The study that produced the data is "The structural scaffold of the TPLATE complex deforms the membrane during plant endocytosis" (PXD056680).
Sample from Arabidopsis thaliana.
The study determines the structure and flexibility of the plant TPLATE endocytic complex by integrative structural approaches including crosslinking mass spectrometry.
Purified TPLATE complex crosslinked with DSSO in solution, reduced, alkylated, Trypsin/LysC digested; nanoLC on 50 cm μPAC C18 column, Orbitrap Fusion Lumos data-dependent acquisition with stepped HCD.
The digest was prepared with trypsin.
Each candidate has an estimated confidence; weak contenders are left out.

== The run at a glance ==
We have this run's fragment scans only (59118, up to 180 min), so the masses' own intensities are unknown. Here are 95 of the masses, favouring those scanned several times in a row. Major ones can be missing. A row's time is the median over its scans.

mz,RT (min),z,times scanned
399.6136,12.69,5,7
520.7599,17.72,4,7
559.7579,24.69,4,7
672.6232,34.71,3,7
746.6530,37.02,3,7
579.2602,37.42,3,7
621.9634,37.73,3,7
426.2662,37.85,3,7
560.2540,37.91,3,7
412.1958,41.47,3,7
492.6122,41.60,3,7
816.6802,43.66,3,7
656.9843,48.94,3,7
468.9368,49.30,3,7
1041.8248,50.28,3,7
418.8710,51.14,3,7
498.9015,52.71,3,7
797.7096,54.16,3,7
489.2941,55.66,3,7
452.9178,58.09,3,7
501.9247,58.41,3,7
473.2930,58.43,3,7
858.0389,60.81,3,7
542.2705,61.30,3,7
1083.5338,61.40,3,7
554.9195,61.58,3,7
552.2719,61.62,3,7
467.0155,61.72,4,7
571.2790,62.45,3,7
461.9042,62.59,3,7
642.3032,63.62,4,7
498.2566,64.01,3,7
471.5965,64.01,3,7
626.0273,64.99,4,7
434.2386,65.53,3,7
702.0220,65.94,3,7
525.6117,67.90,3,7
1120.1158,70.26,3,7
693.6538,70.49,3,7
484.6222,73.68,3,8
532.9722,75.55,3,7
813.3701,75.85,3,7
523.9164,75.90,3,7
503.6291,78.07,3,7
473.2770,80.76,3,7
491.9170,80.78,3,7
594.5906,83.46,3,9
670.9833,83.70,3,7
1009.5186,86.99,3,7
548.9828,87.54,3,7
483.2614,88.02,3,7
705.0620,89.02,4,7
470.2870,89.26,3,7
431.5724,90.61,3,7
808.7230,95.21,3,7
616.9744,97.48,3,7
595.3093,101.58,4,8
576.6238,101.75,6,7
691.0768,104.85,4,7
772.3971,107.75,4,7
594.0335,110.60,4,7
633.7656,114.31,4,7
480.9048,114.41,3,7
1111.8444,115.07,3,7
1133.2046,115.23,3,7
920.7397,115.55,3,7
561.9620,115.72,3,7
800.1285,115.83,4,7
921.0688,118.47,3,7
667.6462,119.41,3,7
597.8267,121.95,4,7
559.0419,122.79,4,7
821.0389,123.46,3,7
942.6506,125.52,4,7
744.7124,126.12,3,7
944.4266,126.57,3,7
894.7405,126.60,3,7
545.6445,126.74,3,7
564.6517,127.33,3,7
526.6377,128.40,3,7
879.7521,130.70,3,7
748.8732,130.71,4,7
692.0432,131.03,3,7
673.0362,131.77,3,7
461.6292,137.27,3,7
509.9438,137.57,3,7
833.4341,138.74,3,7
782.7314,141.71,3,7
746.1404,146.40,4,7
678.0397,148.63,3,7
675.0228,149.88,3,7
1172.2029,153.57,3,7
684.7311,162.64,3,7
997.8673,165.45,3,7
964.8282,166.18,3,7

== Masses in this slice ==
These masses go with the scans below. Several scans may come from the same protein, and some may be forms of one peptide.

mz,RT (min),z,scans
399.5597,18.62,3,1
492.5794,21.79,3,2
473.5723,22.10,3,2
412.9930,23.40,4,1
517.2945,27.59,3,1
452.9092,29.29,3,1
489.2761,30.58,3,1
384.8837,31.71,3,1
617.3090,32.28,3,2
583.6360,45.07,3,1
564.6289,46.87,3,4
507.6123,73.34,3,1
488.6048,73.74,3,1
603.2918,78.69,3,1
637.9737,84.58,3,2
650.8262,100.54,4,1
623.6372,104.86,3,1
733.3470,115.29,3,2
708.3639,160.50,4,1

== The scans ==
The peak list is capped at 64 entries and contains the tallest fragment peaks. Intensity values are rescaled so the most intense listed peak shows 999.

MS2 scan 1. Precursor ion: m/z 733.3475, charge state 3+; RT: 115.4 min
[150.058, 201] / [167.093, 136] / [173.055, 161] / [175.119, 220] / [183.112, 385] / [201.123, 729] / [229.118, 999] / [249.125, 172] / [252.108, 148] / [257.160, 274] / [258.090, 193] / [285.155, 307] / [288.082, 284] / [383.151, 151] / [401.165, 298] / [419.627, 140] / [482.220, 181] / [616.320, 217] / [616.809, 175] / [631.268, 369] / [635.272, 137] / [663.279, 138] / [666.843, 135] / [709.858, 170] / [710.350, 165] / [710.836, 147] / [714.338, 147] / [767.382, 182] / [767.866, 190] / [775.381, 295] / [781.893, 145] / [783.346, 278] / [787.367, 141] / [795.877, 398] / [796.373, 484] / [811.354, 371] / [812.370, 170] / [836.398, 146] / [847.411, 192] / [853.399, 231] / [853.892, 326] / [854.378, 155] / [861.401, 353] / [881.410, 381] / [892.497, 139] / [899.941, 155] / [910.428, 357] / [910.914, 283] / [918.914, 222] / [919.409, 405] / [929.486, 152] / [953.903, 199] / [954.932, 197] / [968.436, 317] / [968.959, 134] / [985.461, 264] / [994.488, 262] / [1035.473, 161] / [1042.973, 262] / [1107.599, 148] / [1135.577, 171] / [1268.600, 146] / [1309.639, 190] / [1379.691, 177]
Proposed sequence: IDGDSTETANSLLHIHNMVM
Match confidence: very strong, 99%
Could also be: none found
Peak assignments: {"y(1)": 150.06, "y(2)": 249.13, "y(5)": 631.27, "y(7)": 881.41, "y(8)": 994.49, "y(12)": 1379.69, "y(18)++": 985.46, "y(19)++": 1042.97, "b(2)": 229.12, "b(4)": 401.17, "y(15)-NH3++": 847.41, "b(4)-H2O": 383.15, "b(15)-H2O++": 775.38, "a(2)": 201.12, "int(DGD)": 288.08, "int(HNMV)": 482.22}

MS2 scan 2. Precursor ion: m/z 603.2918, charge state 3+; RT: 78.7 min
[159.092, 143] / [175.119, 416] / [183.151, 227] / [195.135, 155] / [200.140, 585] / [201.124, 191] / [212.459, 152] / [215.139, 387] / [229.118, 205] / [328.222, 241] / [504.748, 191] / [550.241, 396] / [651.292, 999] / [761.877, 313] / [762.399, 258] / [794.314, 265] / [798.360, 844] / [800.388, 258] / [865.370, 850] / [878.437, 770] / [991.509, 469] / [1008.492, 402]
Proposed sequence: IDLNTNEPLFTNC[Carbamidomethyl]TR
Match confidence: strong, 90%
Could also be: none found
Peak assignments: {"y(1)": 175.12, "y(4)": 550.24, "y(5)": 651.29, "y(6)": 798.36, "y(8)": 1008.49, "y(8)++": 504.75, "b(2)": 229.12, "b(7)": 800.39, "a(2)": 201.12}

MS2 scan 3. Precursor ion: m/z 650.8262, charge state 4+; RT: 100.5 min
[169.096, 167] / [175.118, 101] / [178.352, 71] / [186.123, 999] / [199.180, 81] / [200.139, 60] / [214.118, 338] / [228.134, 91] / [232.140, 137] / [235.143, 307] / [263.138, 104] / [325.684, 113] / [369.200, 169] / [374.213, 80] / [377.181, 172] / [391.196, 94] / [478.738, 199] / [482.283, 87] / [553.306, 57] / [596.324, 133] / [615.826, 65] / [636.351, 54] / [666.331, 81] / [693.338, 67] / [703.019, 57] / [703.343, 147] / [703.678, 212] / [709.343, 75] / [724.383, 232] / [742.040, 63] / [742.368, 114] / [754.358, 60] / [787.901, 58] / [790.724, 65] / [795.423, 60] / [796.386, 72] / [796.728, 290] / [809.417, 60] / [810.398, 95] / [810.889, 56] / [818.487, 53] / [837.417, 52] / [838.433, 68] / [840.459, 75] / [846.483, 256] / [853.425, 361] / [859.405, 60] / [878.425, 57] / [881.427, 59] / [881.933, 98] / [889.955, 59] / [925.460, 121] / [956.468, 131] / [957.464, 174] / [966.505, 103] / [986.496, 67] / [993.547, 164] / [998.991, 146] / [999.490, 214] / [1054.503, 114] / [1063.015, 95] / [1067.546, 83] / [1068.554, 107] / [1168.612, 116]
Proposed sequence: NVYVQFSSHQELTTIEQNIHGR
Match confidence: very strong, 99%
Could also be: none found
Peak assignments: {"y(1)": 175.12, "y(2)": 232.14, "y(3)": 369.20, "y(4)": 482.28, "y(5)": 596.32, "y(6)": 724.38, "y(7)": 853.43, "y(8)": 966.51, "y(9)": 1067.55, "y(10)": 1168.61, "y(14)++": 838.43, "y(15)++": 881.93, "y(16)++": 925.46, "y(17)++": 998.99, "y(17)+++": 666.33, "y(18)++": 1063.02, "y(19)+++": 742.04, "y(20)+++": 796.39, "b(2)": 214.12, "b(3)": 377.18, "y(18)-NH3++": 1054.50, "a(2)": 186.12, "int(VQ-CO)": 200.14, "int(VQ)": 228.13, "int(VY-CO)": 235.14, "int(VY)": 263.14, "int(YVQ)": 391.20, "y(19)+++ M+1": 742.37, "y(17)++ M+1": 999.49, "y(9) M+1": 1068.55}

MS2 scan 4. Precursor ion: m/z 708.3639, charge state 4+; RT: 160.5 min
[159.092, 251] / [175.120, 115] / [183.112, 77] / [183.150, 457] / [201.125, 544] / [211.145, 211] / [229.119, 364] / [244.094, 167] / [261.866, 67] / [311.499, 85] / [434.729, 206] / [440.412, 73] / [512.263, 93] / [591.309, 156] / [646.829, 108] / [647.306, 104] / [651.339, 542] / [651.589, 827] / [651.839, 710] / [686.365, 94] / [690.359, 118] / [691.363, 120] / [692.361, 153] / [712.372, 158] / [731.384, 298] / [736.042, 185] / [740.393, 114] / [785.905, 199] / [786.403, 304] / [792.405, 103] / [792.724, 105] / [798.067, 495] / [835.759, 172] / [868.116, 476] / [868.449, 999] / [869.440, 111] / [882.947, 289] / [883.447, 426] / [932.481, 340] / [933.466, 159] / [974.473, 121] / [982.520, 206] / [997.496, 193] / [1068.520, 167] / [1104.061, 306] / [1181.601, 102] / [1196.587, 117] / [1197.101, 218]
Proposed sequence: VEPLWDQVVGHFLELAEHSNQNLR
Match confidence: very strong, 99%
Could also be: none found
Peak assignments: {"y(1)": 175.12, "y(6)": 731.38, "y(7)": 868.45, "y(7)++": 434.73, "y(8)": 997.50, "y(9)": 1068.52, "y(10)": 1181.60, "y(10)++": 591.31, "y(12)++": 712.37, "y(13)++": 785.91, "y(15)++": 882.95, "y(16)++": 932.48, "y(19)+++": 736.04, "y(20)++": 1196.59, "y(20)+++": 798.07, "y(21)+++": 835.76, "y(22)+++": 868.12, "y(22)++++": 651.34, "b(2)": 229.12, "y(11)-H2O++": 646.83, "a(2)": 201.13, "int(PL-CO)": 183.15, "int(PL)": 211.15, "int(DQ)": 244.09, "imm. W": 159.09, "y(22)++++ M+1": 651.59, "y(22)++++ M+2": 651.84, "y(13)++ M+1": 786.40, "y(15)++ M+1": 883.45}

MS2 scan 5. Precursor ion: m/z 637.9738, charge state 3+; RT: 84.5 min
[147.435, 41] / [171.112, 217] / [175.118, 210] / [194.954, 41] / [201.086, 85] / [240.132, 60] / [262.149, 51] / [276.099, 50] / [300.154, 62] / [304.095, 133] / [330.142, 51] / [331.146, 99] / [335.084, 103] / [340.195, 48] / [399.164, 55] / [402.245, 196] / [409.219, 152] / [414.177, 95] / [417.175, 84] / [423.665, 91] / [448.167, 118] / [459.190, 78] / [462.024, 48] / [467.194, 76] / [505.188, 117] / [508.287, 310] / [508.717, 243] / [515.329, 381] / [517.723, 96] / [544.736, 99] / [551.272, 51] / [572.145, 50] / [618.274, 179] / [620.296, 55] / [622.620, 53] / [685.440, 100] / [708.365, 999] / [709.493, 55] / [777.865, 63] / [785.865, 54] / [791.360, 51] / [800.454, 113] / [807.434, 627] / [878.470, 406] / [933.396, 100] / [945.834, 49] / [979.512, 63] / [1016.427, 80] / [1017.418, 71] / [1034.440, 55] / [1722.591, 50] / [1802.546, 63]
Proposed sequence: no peptide assigned

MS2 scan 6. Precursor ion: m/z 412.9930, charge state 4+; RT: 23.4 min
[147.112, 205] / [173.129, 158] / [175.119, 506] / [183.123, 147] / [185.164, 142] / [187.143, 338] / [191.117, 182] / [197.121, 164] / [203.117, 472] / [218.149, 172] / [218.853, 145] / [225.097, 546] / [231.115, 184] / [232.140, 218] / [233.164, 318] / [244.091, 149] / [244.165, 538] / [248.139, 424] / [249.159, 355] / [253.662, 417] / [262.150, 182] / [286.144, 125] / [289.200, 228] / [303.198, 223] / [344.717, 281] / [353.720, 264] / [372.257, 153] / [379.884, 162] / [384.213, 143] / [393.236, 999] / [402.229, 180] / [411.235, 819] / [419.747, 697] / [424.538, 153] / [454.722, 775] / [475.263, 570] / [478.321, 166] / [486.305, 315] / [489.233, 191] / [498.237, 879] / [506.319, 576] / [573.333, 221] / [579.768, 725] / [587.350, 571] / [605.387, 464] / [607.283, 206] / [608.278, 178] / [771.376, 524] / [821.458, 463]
Proposed sequence: RVHLVTDQLTNKPK
Match confidence: very strong, 99%
Could also be: none found
Peak assignments: {"y(1)": 147.11, "y(2)": 244.17, "y(3)": 372.26, "y(4)": 486.31, "y(5)": 587.35, "b(3)": 393.24, "b(3)++": 197.12, "b(4)": 506.32, "b(4)++": 253.66, "b(5)": 605.39, "b(5)++": 303.20, "b(6)++": 353.72, "b(7)": 821.46, "b(7)++": 411.24, "b(8)++": 475.26, "b(6)-H2O++": 344.72, "b(7)-H2O++": 402.23, "a(4)": 478.32, "int(DQ)": 244.09}

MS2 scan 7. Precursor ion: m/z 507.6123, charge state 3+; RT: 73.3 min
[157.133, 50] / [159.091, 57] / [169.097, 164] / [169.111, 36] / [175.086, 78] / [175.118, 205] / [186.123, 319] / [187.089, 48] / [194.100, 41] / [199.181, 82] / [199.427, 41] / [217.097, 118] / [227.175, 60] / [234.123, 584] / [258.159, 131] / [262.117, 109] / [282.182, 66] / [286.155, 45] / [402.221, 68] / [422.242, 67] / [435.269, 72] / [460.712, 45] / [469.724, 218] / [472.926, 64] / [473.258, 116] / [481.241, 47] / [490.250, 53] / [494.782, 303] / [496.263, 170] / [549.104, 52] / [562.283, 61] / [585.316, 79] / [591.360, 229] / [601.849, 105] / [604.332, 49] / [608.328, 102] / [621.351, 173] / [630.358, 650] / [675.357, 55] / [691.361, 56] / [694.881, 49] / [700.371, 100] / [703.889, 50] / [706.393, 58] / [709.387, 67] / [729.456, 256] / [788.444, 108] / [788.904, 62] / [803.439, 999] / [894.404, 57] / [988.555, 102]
Proposed sequence: NFGTIK[Carbamidomethyl]PDGVFLR
Match confidence: strong, 90%
Could also be: none found
Peak assignments: {"y(1)": 175.12, "y(3)": 435.27, "y(5)": 591.36, "y(6)": 706.39, "y(7)": 803.44, "y(7)++": 402.22, "y(8)": 988.56, "y(8)++": 494.78, "y(10)++": 601.85, "y(11)++": 630.36, "y(12)++": 703.89, "b(2)": 262.12, "y(11)-H2O++": 621.35, "y(12)-H2O++": 694.88, "b(6)-H2O": 700.37, "a(2)": 234.12}

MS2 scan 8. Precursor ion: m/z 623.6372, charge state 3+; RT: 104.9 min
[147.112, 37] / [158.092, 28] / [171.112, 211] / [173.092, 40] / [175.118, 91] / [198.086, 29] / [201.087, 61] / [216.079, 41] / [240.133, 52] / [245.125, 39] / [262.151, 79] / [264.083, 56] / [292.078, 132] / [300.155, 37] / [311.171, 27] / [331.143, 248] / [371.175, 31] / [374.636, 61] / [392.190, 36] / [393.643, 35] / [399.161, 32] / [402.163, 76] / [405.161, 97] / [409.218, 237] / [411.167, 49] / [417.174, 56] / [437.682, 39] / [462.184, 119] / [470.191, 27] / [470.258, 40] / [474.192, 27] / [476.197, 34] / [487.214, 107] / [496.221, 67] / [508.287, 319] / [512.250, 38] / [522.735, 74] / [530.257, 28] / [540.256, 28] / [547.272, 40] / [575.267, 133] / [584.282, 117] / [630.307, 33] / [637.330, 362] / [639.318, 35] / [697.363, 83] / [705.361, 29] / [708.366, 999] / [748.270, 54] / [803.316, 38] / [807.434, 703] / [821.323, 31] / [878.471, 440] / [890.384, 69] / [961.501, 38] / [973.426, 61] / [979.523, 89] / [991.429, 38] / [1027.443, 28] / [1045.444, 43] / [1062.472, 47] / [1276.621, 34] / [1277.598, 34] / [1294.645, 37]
Proposed sequence: AVC[Carbamidomethyl]MISNNTAVAEVFSR
Match confidence: very strong, 99%
Could also be: none found
Peak assignments: {"y(1)": 175.12, "y(2)": 262.15, "y(3)": 409.22, "y(4)": 508.29, "y(5)": 637.33, "y(6)": 708.37, "y(7)": 807.43, "y(8)": 878.47, "y(9)": 979.52, "y(12)": 1294.65, "b(2)": 171.11, "b(3)": 331.14, "b(4)": 462.18, "b(5)": 575.27, "b(8)": 890.38, "b(9)": 991.43, "b(10)": 1062.47, "y(1)-NH3": 158.09, "y(2)-NH3": 245.13, "y(3)-NH3": 392.19, "y(9)-H2O": 961.50, "y(12)-H2O": 1276.62, "b(9)-H2O": 973.43, "b(10)-NH3": 1045.44, "a(5)": 547.27, "int(TA)": 173.09, "int(AE)": 201.09, "int(C[Carbamidomethyl]M-CO)": 264.08, "int(C[Carbamidomethyl]M)": 292.08, "int(VAE)": 300.16, "int(C[Carbamidomethyl]MI)": 405.16, "int(SNNT)": 417.17}

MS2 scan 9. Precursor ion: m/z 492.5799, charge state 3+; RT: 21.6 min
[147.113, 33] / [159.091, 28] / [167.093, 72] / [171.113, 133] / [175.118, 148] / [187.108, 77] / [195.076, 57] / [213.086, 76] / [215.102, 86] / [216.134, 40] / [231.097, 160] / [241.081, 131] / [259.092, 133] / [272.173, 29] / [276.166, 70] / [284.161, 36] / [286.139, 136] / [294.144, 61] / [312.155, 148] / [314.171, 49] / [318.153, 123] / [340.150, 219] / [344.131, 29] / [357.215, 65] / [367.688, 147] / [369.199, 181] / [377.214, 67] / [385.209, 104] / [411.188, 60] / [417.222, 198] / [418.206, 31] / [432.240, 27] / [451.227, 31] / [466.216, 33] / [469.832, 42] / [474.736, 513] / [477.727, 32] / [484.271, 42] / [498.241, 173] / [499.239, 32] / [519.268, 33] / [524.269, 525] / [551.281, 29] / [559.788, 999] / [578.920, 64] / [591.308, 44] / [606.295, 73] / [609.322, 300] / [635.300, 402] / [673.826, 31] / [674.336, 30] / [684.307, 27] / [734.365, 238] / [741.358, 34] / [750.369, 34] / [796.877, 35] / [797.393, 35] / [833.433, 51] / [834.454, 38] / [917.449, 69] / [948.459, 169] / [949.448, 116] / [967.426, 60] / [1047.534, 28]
Proposed sequence: EEVAVDVVHEH[Carbamidomethyl]R
Match confidence: strong, 90%
Could also be: none found
Peak assignments: {"y(1)": 175.12, "y(2)": 369.20, "y(3)": 498.24, "y(4)": 635.30, "y(4)++": 318.15, "y(5)": 734.37, "y(5)++": 367.69, "y(6)": 833.43, "y(6)++": 417.22, "y(7)": 948.46, "y(7)++": 474.74, "y(8)": 1047.53, "y(8)++": 524.27, "y(9)++": 559.79, "y(10)++": 609.32, "b(2)": 259.09, "b(2)-H2O": 241.08, "b(3)-H2O": 340.15, "b(4)-H2O": 411.19, "a(2)": 231.10, "int(VA)": 171.11, "int(VD-CO)": 187.11, "int(VD)": 215.10, "int(AVD)": 286.14, "int(VDV)": 314.17, "int(VAVD)": 385.21, "int(DVVH)": 451.23}

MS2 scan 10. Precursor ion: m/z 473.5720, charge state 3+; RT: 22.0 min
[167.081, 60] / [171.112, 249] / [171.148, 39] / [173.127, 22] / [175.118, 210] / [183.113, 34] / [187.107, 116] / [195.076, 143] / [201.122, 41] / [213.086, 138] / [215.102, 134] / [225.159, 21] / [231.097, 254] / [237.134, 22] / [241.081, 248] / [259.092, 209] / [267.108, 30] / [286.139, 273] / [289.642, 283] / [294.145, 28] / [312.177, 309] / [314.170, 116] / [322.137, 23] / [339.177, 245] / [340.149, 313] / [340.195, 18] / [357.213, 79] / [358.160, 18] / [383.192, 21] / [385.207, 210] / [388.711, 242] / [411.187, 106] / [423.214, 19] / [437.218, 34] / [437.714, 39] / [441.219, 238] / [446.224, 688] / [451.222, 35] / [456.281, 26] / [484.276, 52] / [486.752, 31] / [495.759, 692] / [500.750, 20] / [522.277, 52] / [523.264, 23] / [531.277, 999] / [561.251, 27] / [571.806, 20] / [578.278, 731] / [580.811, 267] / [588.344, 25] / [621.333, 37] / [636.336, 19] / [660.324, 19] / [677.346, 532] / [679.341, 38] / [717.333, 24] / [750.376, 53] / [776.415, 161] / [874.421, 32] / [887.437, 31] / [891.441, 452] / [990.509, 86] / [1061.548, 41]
Against scan 9, the neutral mass is about 57.02 Da lighter. The peaks in common include scan 9's b(2) and y(1). Shifted by that mass, divided by the ion's charge: that scan's y(2) to 312.18, y(3) to 441.22, y(4) to 578.28, y(4)++ to 289.64, y(5) to 677.35.
Proposed sequence: EEVAVDVVHEHR
Match confidence: very strong, 99%
Could also be: none found
Peak assignments: {"y(1)": 175.12, "y(2)": 312.18, "y(3)": 441.22, "y(4)": 578.28, "y(4)++": 289.64, "y(5)": 677.35, "y(5)++": 339.18, "y(6)": 776.42, "y(6)++": 388.71, "y(7)": 891.44, "y(7)++": 446.22, "y(8)": 990.51, "y(8)++": 495.76, "y(9)": 1061.55, "y(9)++": 531.28, "y(10)++": 580.81, "b(2)": 259.09, "b(3)": 358.16, "y(4)-NH3": 561.25, "y(5)-NH3": 660.32, "y(7)-NH3": 874.42, "y(7)-H2O++": 437.22, "y(7)-NH3++": 437.71, "y(8)-H2O++": 486.75, "y(9)-H2O++": 522.28, "y(10)-H2O++": 571.81, "b(2)-H2O": 241.08, "b(3)-H2O": 340.15, "b(4)-H2O": 411.19, "a(2)": 231.10, "int(VA)": 171.11, "int(VD-CO)": 187.11, "int(VD)": 215.10, "int(VH)": 237.13, "int(HE)": 267.11, "int(AVD)": 286.14, "int(VDV)": 314.17, "int(VAVD)": 385.21}

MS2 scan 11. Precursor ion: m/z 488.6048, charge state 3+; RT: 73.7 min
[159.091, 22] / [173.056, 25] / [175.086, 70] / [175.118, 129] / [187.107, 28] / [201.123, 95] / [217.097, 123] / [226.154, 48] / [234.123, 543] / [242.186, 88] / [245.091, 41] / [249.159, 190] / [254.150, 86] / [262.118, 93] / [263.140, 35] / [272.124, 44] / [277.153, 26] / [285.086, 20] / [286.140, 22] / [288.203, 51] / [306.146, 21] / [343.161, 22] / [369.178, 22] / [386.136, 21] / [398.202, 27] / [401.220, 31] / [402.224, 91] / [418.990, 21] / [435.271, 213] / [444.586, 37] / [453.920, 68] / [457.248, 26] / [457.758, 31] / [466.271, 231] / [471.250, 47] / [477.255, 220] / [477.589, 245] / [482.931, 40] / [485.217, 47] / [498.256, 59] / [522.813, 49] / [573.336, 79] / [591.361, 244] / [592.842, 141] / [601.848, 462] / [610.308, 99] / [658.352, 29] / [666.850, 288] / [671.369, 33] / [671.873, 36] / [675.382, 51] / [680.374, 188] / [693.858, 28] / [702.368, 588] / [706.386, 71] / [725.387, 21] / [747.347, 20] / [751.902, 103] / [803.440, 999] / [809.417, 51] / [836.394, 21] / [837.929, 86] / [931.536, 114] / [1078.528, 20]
Relative to scan 7, this peptide measures about 57.02 Da lighter. The peaks in common include that scan's b(2), y(1), y(3), y(5), y(6), y(7) and y(7)++. Moved by the same mass, divided by the ion's charge: that scan's y(8) to 931.54, y(8)++ to 466.27, y(10)++ to 573.34, y(11)++ to 601.85, y(12)++ to 675.38.
Proposed sequence: NFGTIKPDGVFLR
Match confidence: very strong, 99%
Could also be: none found
Peak assignments: {"y(1)": 175.12, "y(2)": 288.20, "y(3)": 435.27, "y(5)": 591.36, "y(6)": 706.39, "y(7)": 803.44, "y(7)++": 402.22, "y(8)": 931.54, "y(8)++": 466.27, "y(9)++": 522.81, "y(10)++": 573.34, "y(11)++": 601.85, "y(12)++": 675.38, "b(2)": 262.12, "y(8)-NH3++": 457.76, "y(11)-H2O++": 592.84, "b(2)-NH3": 245.09, "a(2)": 234.12, "p-NH3+++": 482.93, "int(DG)": 173.06, "int(KP)": 226.15, "int(IK)": 242.19, "int(DGV)": 272.12, "int(FGT)": 306.15, "int(PDGV)": 369.18, "int(KPDG)": 398.20}

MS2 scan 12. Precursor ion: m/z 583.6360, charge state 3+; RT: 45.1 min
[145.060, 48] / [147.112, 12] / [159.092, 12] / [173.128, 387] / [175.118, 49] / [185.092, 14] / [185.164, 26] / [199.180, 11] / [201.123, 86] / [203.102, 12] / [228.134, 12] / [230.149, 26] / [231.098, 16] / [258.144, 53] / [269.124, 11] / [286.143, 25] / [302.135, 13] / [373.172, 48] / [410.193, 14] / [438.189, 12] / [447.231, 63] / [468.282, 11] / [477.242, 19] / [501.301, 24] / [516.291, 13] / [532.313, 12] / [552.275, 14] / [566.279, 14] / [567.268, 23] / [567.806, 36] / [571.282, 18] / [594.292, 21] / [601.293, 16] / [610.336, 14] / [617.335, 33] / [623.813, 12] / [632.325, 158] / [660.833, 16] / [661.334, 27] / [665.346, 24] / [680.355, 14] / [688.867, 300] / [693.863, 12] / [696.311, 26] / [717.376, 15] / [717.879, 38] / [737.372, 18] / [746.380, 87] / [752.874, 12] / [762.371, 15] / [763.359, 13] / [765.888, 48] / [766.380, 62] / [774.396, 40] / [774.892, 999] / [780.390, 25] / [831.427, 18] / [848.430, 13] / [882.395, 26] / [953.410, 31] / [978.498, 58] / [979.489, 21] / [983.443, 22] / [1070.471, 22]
Proposed sequence: SLD[Carbamidomethyl]IERPTYTNLNR
Match confidence: very weak, 35%
Could also be: [Carbamidomethyl]-SLDIERPTYTNLNR (very weak, 35%)
Peak assignments (first sequence): {"y(1)": 175.12, "y(4)": 516.29, "y(5)": 617.34, "y(6)": 780.39, "y(8)": 978.50, "y(9)++": 567.81, "y(10)++": 632.33, "y(11)++": 688.87, "y(12)++": 774.89, "y(13)++": 831.43, "b(2)": 201.12, "b(3)": 373.17, "y(10)-NH3++": 623.81, "y(11)-NH3++": 680.36, "y(12)-H2O++": 765.89, "y(12)-NH3++": 766.38, "a(2)": 173.13, "int(NL)": 228.13, "int(D[Carbamidomethyl]IER)": 571.28}

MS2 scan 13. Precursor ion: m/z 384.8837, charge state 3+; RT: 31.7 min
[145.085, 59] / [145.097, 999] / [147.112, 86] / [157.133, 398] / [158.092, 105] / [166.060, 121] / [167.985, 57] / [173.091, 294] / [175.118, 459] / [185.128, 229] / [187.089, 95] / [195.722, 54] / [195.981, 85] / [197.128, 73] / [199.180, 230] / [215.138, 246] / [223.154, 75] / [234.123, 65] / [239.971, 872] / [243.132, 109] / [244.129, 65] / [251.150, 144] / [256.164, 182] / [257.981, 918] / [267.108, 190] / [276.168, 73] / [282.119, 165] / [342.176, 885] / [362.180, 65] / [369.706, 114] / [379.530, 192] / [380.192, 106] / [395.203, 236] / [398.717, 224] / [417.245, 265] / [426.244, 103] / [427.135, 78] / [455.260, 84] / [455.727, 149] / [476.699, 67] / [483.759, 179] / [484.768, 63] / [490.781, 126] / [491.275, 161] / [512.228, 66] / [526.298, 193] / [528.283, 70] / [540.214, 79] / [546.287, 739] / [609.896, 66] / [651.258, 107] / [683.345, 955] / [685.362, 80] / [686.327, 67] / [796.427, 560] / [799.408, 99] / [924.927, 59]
Proposed sequence: TAAIIHELER
Match confidence: very strong, 99%
Could also be: none found
Peak assignments: {"y(1)": 175.12, "y(3)": 417.25, "y(4)": 546.29, "y(5)": 683.35, "y(5)++": 342.18, "y(6)": 796.43, "y(6)++": 398.72, "y(7)++": 455.26, "y(8)++": 490.78, "y(9)++": 526.30, "b(2)": 173.09, "b(3)": 244.13, "y(1)-NH3": 158.09, "a(2)": 145.10, "int(AI-CO)": 157.13, "int(AI)": 185.13, "int(EL-CO)": 215.14, "int(IH-CO)": 223.15, "int(EL)": 243.13, "int(IH)": 251.15, "int(AAI)": 256.16, "int(HE)": 267.11, "int(IHE-H2O)": 362.18, "int(IHE)": 380.19}

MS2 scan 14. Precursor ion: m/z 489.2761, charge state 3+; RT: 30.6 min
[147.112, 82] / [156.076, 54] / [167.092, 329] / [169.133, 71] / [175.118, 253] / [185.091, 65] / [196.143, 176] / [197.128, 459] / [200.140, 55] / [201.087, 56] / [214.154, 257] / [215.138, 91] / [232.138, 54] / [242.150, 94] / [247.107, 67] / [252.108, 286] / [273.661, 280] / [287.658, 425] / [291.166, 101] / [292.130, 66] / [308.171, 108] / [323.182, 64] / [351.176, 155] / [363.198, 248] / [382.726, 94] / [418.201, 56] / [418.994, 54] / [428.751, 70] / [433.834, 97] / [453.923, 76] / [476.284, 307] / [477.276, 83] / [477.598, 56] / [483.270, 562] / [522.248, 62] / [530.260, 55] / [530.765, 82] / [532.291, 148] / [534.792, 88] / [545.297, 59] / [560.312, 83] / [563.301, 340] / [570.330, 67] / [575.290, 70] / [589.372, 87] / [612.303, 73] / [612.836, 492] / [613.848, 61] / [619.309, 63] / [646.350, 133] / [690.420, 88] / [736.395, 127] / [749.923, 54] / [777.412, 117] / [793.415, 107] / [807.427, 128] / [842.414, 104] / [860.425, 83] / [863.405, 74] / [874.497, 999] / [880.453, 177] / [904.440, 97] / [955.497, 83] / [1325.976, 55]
Proposed sequence: QIVGH[Carbamidomethyl]PSTILTSR
Match confidence: strong, 90%
Could also be: none found
Peak assignments: {"y(1)": 175.12, "y(3)": 363.20, "y(4)": 476.28, "y(5)": 589.37, "y(6)": 690.42, "y(8)": 874.50, "y(9)++": 534.79, "y(10)++": 563.30, "y(11)++": 612.84, "b(2)": 242.15, "b(12)++": 646.35, "y(8)-H2O++": 428.75, "b(5)-NH3": 575.29, "b(5)-H2O++": 287.66, "b(8)-NH3": 860.43, "a(2)": 214.15, "p-H2O+++": 483.27, "int(PS)": 185.09, "int(TI-H2O)": 197.13, "int(TI)": 215.14, "int(GH[Carbamidomethyl])": 252.11, "int(VGH[Carbamidomethyl])": 351.18}

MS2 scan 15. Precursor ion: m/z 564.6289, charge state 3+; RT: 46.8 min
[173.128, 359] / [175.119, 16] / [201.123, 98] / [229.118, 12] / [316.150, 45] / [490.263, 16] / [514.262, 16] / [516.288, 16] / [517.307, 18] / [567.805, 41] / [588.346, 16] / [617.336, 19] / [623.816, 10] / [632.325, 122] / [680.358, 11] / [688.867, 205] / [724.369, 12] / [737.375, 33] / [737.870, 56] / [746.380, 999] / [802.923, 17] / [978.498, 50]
Proposed sequence: SLDIERPTYTNLNR
Match confidence: very strong, 99%
Could also be: none found
Peak assignments: {"y(1)": 175.12, "y(4)": 516.29, "y(5)": 617.34, "y(8)": 978.50, "y(9)++": 567.81, "y(10)++": 632.33, "y(11)++": 688.87, "y(12)++": 746.38, "y(13)++": 802.92, "b(2)": 201.12, "b(3)": 316.15, "y(10)-NH3++": 623.82, "y(11)-NH3++": 680.36, "y(12)-H2O++": 737.38, "y(12)-NH3++": 737.87, "a(2)": 173.13, "int(LD)": 229.12, "int(DIER)": 514.26}

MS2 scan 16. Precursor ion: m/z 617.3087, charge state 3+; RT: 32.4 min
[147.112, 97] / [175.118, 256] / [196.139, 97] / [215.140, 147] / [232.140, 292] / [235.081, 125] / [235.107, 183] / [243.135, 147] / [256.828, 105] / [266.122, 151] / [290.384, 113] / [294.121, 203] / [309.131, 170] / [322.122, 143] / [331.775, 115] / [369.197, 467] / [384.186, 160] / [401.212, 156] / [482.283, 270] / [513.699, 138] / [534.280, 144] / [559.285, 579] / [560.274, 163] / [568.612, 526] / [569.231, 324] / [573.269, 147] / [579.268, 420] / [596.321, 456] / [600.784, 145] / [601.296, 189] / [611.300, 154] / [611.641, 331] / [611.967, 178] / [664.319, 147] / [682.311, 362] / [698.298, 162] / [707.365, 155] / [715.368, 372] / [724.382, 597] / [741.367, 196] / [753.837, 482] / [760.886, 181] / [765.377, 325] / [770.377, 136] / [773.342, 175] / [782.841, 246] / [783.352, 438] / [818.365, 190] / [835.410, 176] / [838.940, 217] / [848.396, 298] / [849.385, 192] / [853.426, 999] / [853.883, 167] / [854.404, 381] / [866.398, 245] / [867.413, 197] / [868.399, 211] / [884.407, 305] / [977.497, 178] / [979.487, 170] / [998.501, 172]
Compared with scan 3, this peptide measures about 750.37 Da lighter. Recurring here: scan 3's y(1), y(2), y(3), y(4), y(5), y(6) and y(7).
Proposed sequence: SSHQELTTIEQNIHGR
Match confidence: very strong, 99%
Could also be: none found
Peak assignments: {"y(1)": 175.12, "y(2)": 232.14, "y(3)": 369.20, "y(4)": 482.28, "y(5)": 596.32, "y(6)": 724.38, "y(7)": 853.43, "y(9)++": 534.28, "y(14)+++": 559.29, "b(5)": 569.23, "b(6)": 682.31, "b(7)": 783.35, "b(8)": 884.41, "b(13)++": 741.37, "y(6)-NH3": 707.37, "y(7)-H2O": 835.41, "y(13)-H2O++": 760.89, "b(3)-H2O": 294.12, "b(8)-H2O": 866.40, "b(9)-H2O": 979.49, "p-H2O+++": 611.30, "p-NH3+++": 611.64, "int(LT)": 215.14, "int(EL)": 243.14, "int(HQ)": 266.12}

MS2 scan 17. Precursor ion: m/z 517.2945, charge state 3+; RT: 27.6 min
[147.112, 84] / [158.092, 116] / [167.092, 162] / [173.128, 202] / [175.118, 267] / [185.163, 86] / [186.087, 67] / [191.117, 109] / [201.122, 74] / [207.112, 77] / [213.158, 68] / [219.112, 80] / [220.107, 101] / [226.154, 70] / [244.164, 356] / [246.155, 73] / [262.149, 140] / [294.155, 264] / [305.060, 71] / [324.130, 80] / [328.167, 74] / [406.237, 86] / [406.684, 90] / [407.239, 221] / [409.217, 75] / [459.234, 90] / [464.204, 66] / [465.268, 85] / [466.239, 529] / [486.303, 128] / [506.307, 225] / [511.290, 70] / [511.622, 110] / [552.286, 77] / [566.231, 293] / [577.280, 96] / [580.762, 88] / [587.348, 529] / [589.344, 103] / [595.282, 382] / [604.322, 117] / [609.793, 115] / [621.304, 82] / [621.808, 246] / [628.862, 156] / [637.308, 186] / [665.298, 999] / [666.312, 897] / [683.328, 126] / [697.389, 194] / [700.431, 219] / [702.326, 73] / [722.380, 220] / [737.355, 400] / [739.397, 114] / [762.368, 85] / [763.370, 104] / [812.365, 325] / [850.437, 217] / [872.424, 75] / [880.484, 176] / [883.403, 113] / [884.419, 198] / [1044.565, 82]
Against scan 6, this peptide measures about 99.08 Da lighter. The peaks in common include that scan's y(1), y(2), y(4) and y(5). Moved by the same mass: scan 6's b(3) to 294.16 (b(2) here), b(4) to 407.24 (b(3) here), b(5) to 506.31 (b(4) here), b(7) to 722.38 (b(6) here).
Proposed sequence: [Carbamidomethyl]-VHLVTDQLTNKPK
Match confidence: moderate, 80%
Could also be: VH[Carbamidomethyl]LVTDQLTNKPK (very weak, 5%)
Peak assignments (first sequence): {"y(1)": 147.11, "y(2)": 244.16, "y(4)": 486.30, "y(5)": 587.35, "y(6)": 700.43, "y(9)": 1044.57, "y(11)++": 628.86, "y(12)++": 697.39, "b(2)": 294.16, "b(3)": 407.24, "b(4)": 506.31, "b(6)": 722.38, "b(7)": 850.44, "y(2)-H2O": 226.15, "y(7)-NH3++": 406.24, "b(5)-H2O": 589.34, "p-H2O+++": 511.29, "p-NH3+++": 511.62}

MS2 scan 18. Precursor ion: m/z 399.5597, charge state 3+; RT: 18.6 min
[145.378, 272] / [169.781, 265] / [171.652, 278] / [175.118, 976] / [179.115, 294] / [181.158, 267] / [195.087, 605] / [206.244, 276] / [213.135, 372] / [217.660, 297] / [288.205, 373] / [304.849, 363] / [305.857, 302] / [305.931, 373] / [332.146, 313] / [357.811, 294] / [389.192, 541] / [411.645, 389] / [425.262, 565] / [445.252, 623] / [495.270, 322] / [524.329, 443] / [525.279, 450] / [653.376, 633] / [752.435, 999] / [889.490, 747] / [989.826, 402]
Proposed sequence: IGHHVEVHLR
Match confidence: very strong, 99%
Could also be: none found
Peak assignments: {"y(1)": 175.12, "y(2)": 288.21, "y(3)": 425.26, "y(3)++": 213.14, "y(4)": 524.33, "y(5)": 653.38, "y(6)": 752.44, "y(7)": 889.49, "y(7)++": 445.25, "int(GH)": 195.09, "int(GHH)": 332.15}

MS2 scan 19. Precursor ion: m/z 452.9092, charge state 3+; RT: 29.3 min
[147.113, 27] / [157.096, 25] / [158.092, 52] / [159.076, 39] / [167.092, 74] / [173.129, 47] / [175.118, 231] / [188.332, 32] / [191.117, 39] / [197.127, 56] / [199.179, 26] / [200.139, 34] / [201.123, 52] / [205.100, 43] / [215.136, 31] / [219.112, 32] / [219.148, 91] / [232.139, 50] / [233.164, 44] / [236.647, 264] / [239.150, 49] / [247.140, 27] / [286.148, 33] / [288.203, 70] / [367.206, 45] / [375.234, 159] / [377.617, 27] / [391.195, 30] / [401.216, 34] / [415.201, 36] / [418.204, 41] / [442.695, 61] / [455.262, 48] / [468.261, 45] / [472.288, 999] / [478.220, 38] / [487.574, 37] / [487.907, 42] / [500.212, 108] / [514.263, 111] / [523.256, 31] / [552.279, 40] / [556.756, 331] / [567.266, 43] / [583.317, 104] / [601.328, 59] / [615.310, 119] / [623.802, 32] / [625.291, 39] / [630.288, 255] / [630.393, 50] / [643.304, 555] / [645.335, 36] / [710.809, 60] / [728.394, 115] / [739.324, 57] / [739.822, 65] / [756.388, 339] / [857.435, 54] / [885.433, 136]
Proposed sequence: ERVEELEPSIR
Match confidence: very strong, 99%
Could also be: none found
Peak assignments: {"y(1)": 175.12, "y(2)": 288.20, "y(3)": 375.23, "y(4)": 472.29, "y(4)++": 236.65, "y(5)": 601.33, "b(2)": 286.15, "b(4)": 514.26, "b(5)": 643.30, "b(6)": 756.39, "b(7)": 885.43, "y(1)-NH3": 158.09, "y(4)-NH3": 455.26, "y(5)-H2O": 583.32, "b(3)-H2O": 367.21, "b(5)-H2O": 625.29, "a(5)": 615.31, "a(6)": 728.39, "a(7)": 857.44, "int(SI-CO)": 173.13, "int(SI)": 201.12}

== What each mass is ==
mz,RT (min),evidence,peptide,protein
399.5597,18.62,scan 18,IGHHVEVHLR,CID4
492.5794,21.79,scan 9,EEVAVDVVHEH[Carbamidomethyl]R,hypothetical protein (A0A7G2FK04)
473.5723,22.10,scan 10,EEVAVDVVHEHR,hypothetical protein (A0A7G2FK04)
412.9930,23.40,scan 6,RVHLVTDQLTNKPK,RNU1
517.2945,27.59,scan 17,[Carbamidomethyl]-VHLVTDQLTNKPK (site uncertain),RNU1
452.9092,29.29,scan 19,ERVEELEPSIR,Signal recognition particle subunit SRP68 (A0A654GEA1)
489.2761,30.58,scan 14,QIVGH[Carbamidomethyl]PSTILTSR,CCR4-2
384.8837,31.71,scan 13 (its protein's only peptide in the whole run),TAAIIHELER,"HAD-superfamily hydrolase, subfamily IG, 5'-nucleotidase (A0A178VR03) (rests on one peptide)"
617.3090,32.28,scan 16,SSHQELTTIEQNIHGR,At1g43190
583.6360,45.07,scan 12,SLD[Carbamidomethyl]IERPTYTNLNR (only a guess),"TUBA5, if the peptide is right"
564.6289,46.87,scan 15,SLDIERPTYTNLNR,TUBA5
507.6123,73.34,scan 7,NFGTIK[Carbamidomethyl]PDGVFLR,hypothetical protein (A0A7G2FK04)
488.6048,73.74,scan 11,NFGTIKPDGVFLR,hypothetical protein (A0A7G2FK04)
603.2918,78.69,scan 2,IDLNTNEPLFTNC[Carbamidomethyl]TR,CCR4-2
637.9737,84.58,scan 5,not assigned,-
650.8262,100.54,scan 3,NVYVQFSSHQELTTIEQNIHGR,At1g43190
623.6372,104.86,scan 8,AVC[Carbamidomethyl]MISNNTAVAEVFSR,TUBA5 (or a close relative)
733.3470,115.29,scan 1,IDGDSTETANSLLHIHNMVM,hypothetical protein (A0A7G2FK04)
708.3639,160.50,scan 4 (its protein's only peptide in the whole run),VEPLWDQVVGHFLELAEHSNQNLR,hypothetical protein (A0A7G2FAW0) (rests on one peptide)

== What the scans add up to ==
- Scans 1, 7, 9, 10 and 11: 3 peptides of hypothetical protein (AT9943_LOCUS21226, A0A7G2FK04). These scans cover residues 43-62, 211-222 and 338-350 of its 437 residues.
- Scans 2 and 14: 2 peptides of Carbon catabolite repressor protein 4 homolog 2 (CCR4-2, Q9M2F8). These scans cover residues 203-215 and 528-542 of its 603 residues.
- Scans 3 and 16: 2 peptides of Polypyrimidine tract-binding protein homolog 3 (At1g43190, Q6ICX4). These scans cover residues 72-93 of its 432 residues.
- Scans 6 and 17: 2 peptides of U1 small nuclear ribonucleoprotein 70 kDa (RNU1, Q42404). These scans cover residues 166-179 of its 427 residues.
- Scans 8 and 15: 2 peptides of Tubulin alpha-5 chain (TUBA5, B9DHQ0). These scans cover residues 216-229 and 374-390 of its 450 residues. 1 of the peptides could also come from a close relative. Scan 12 may belong here too.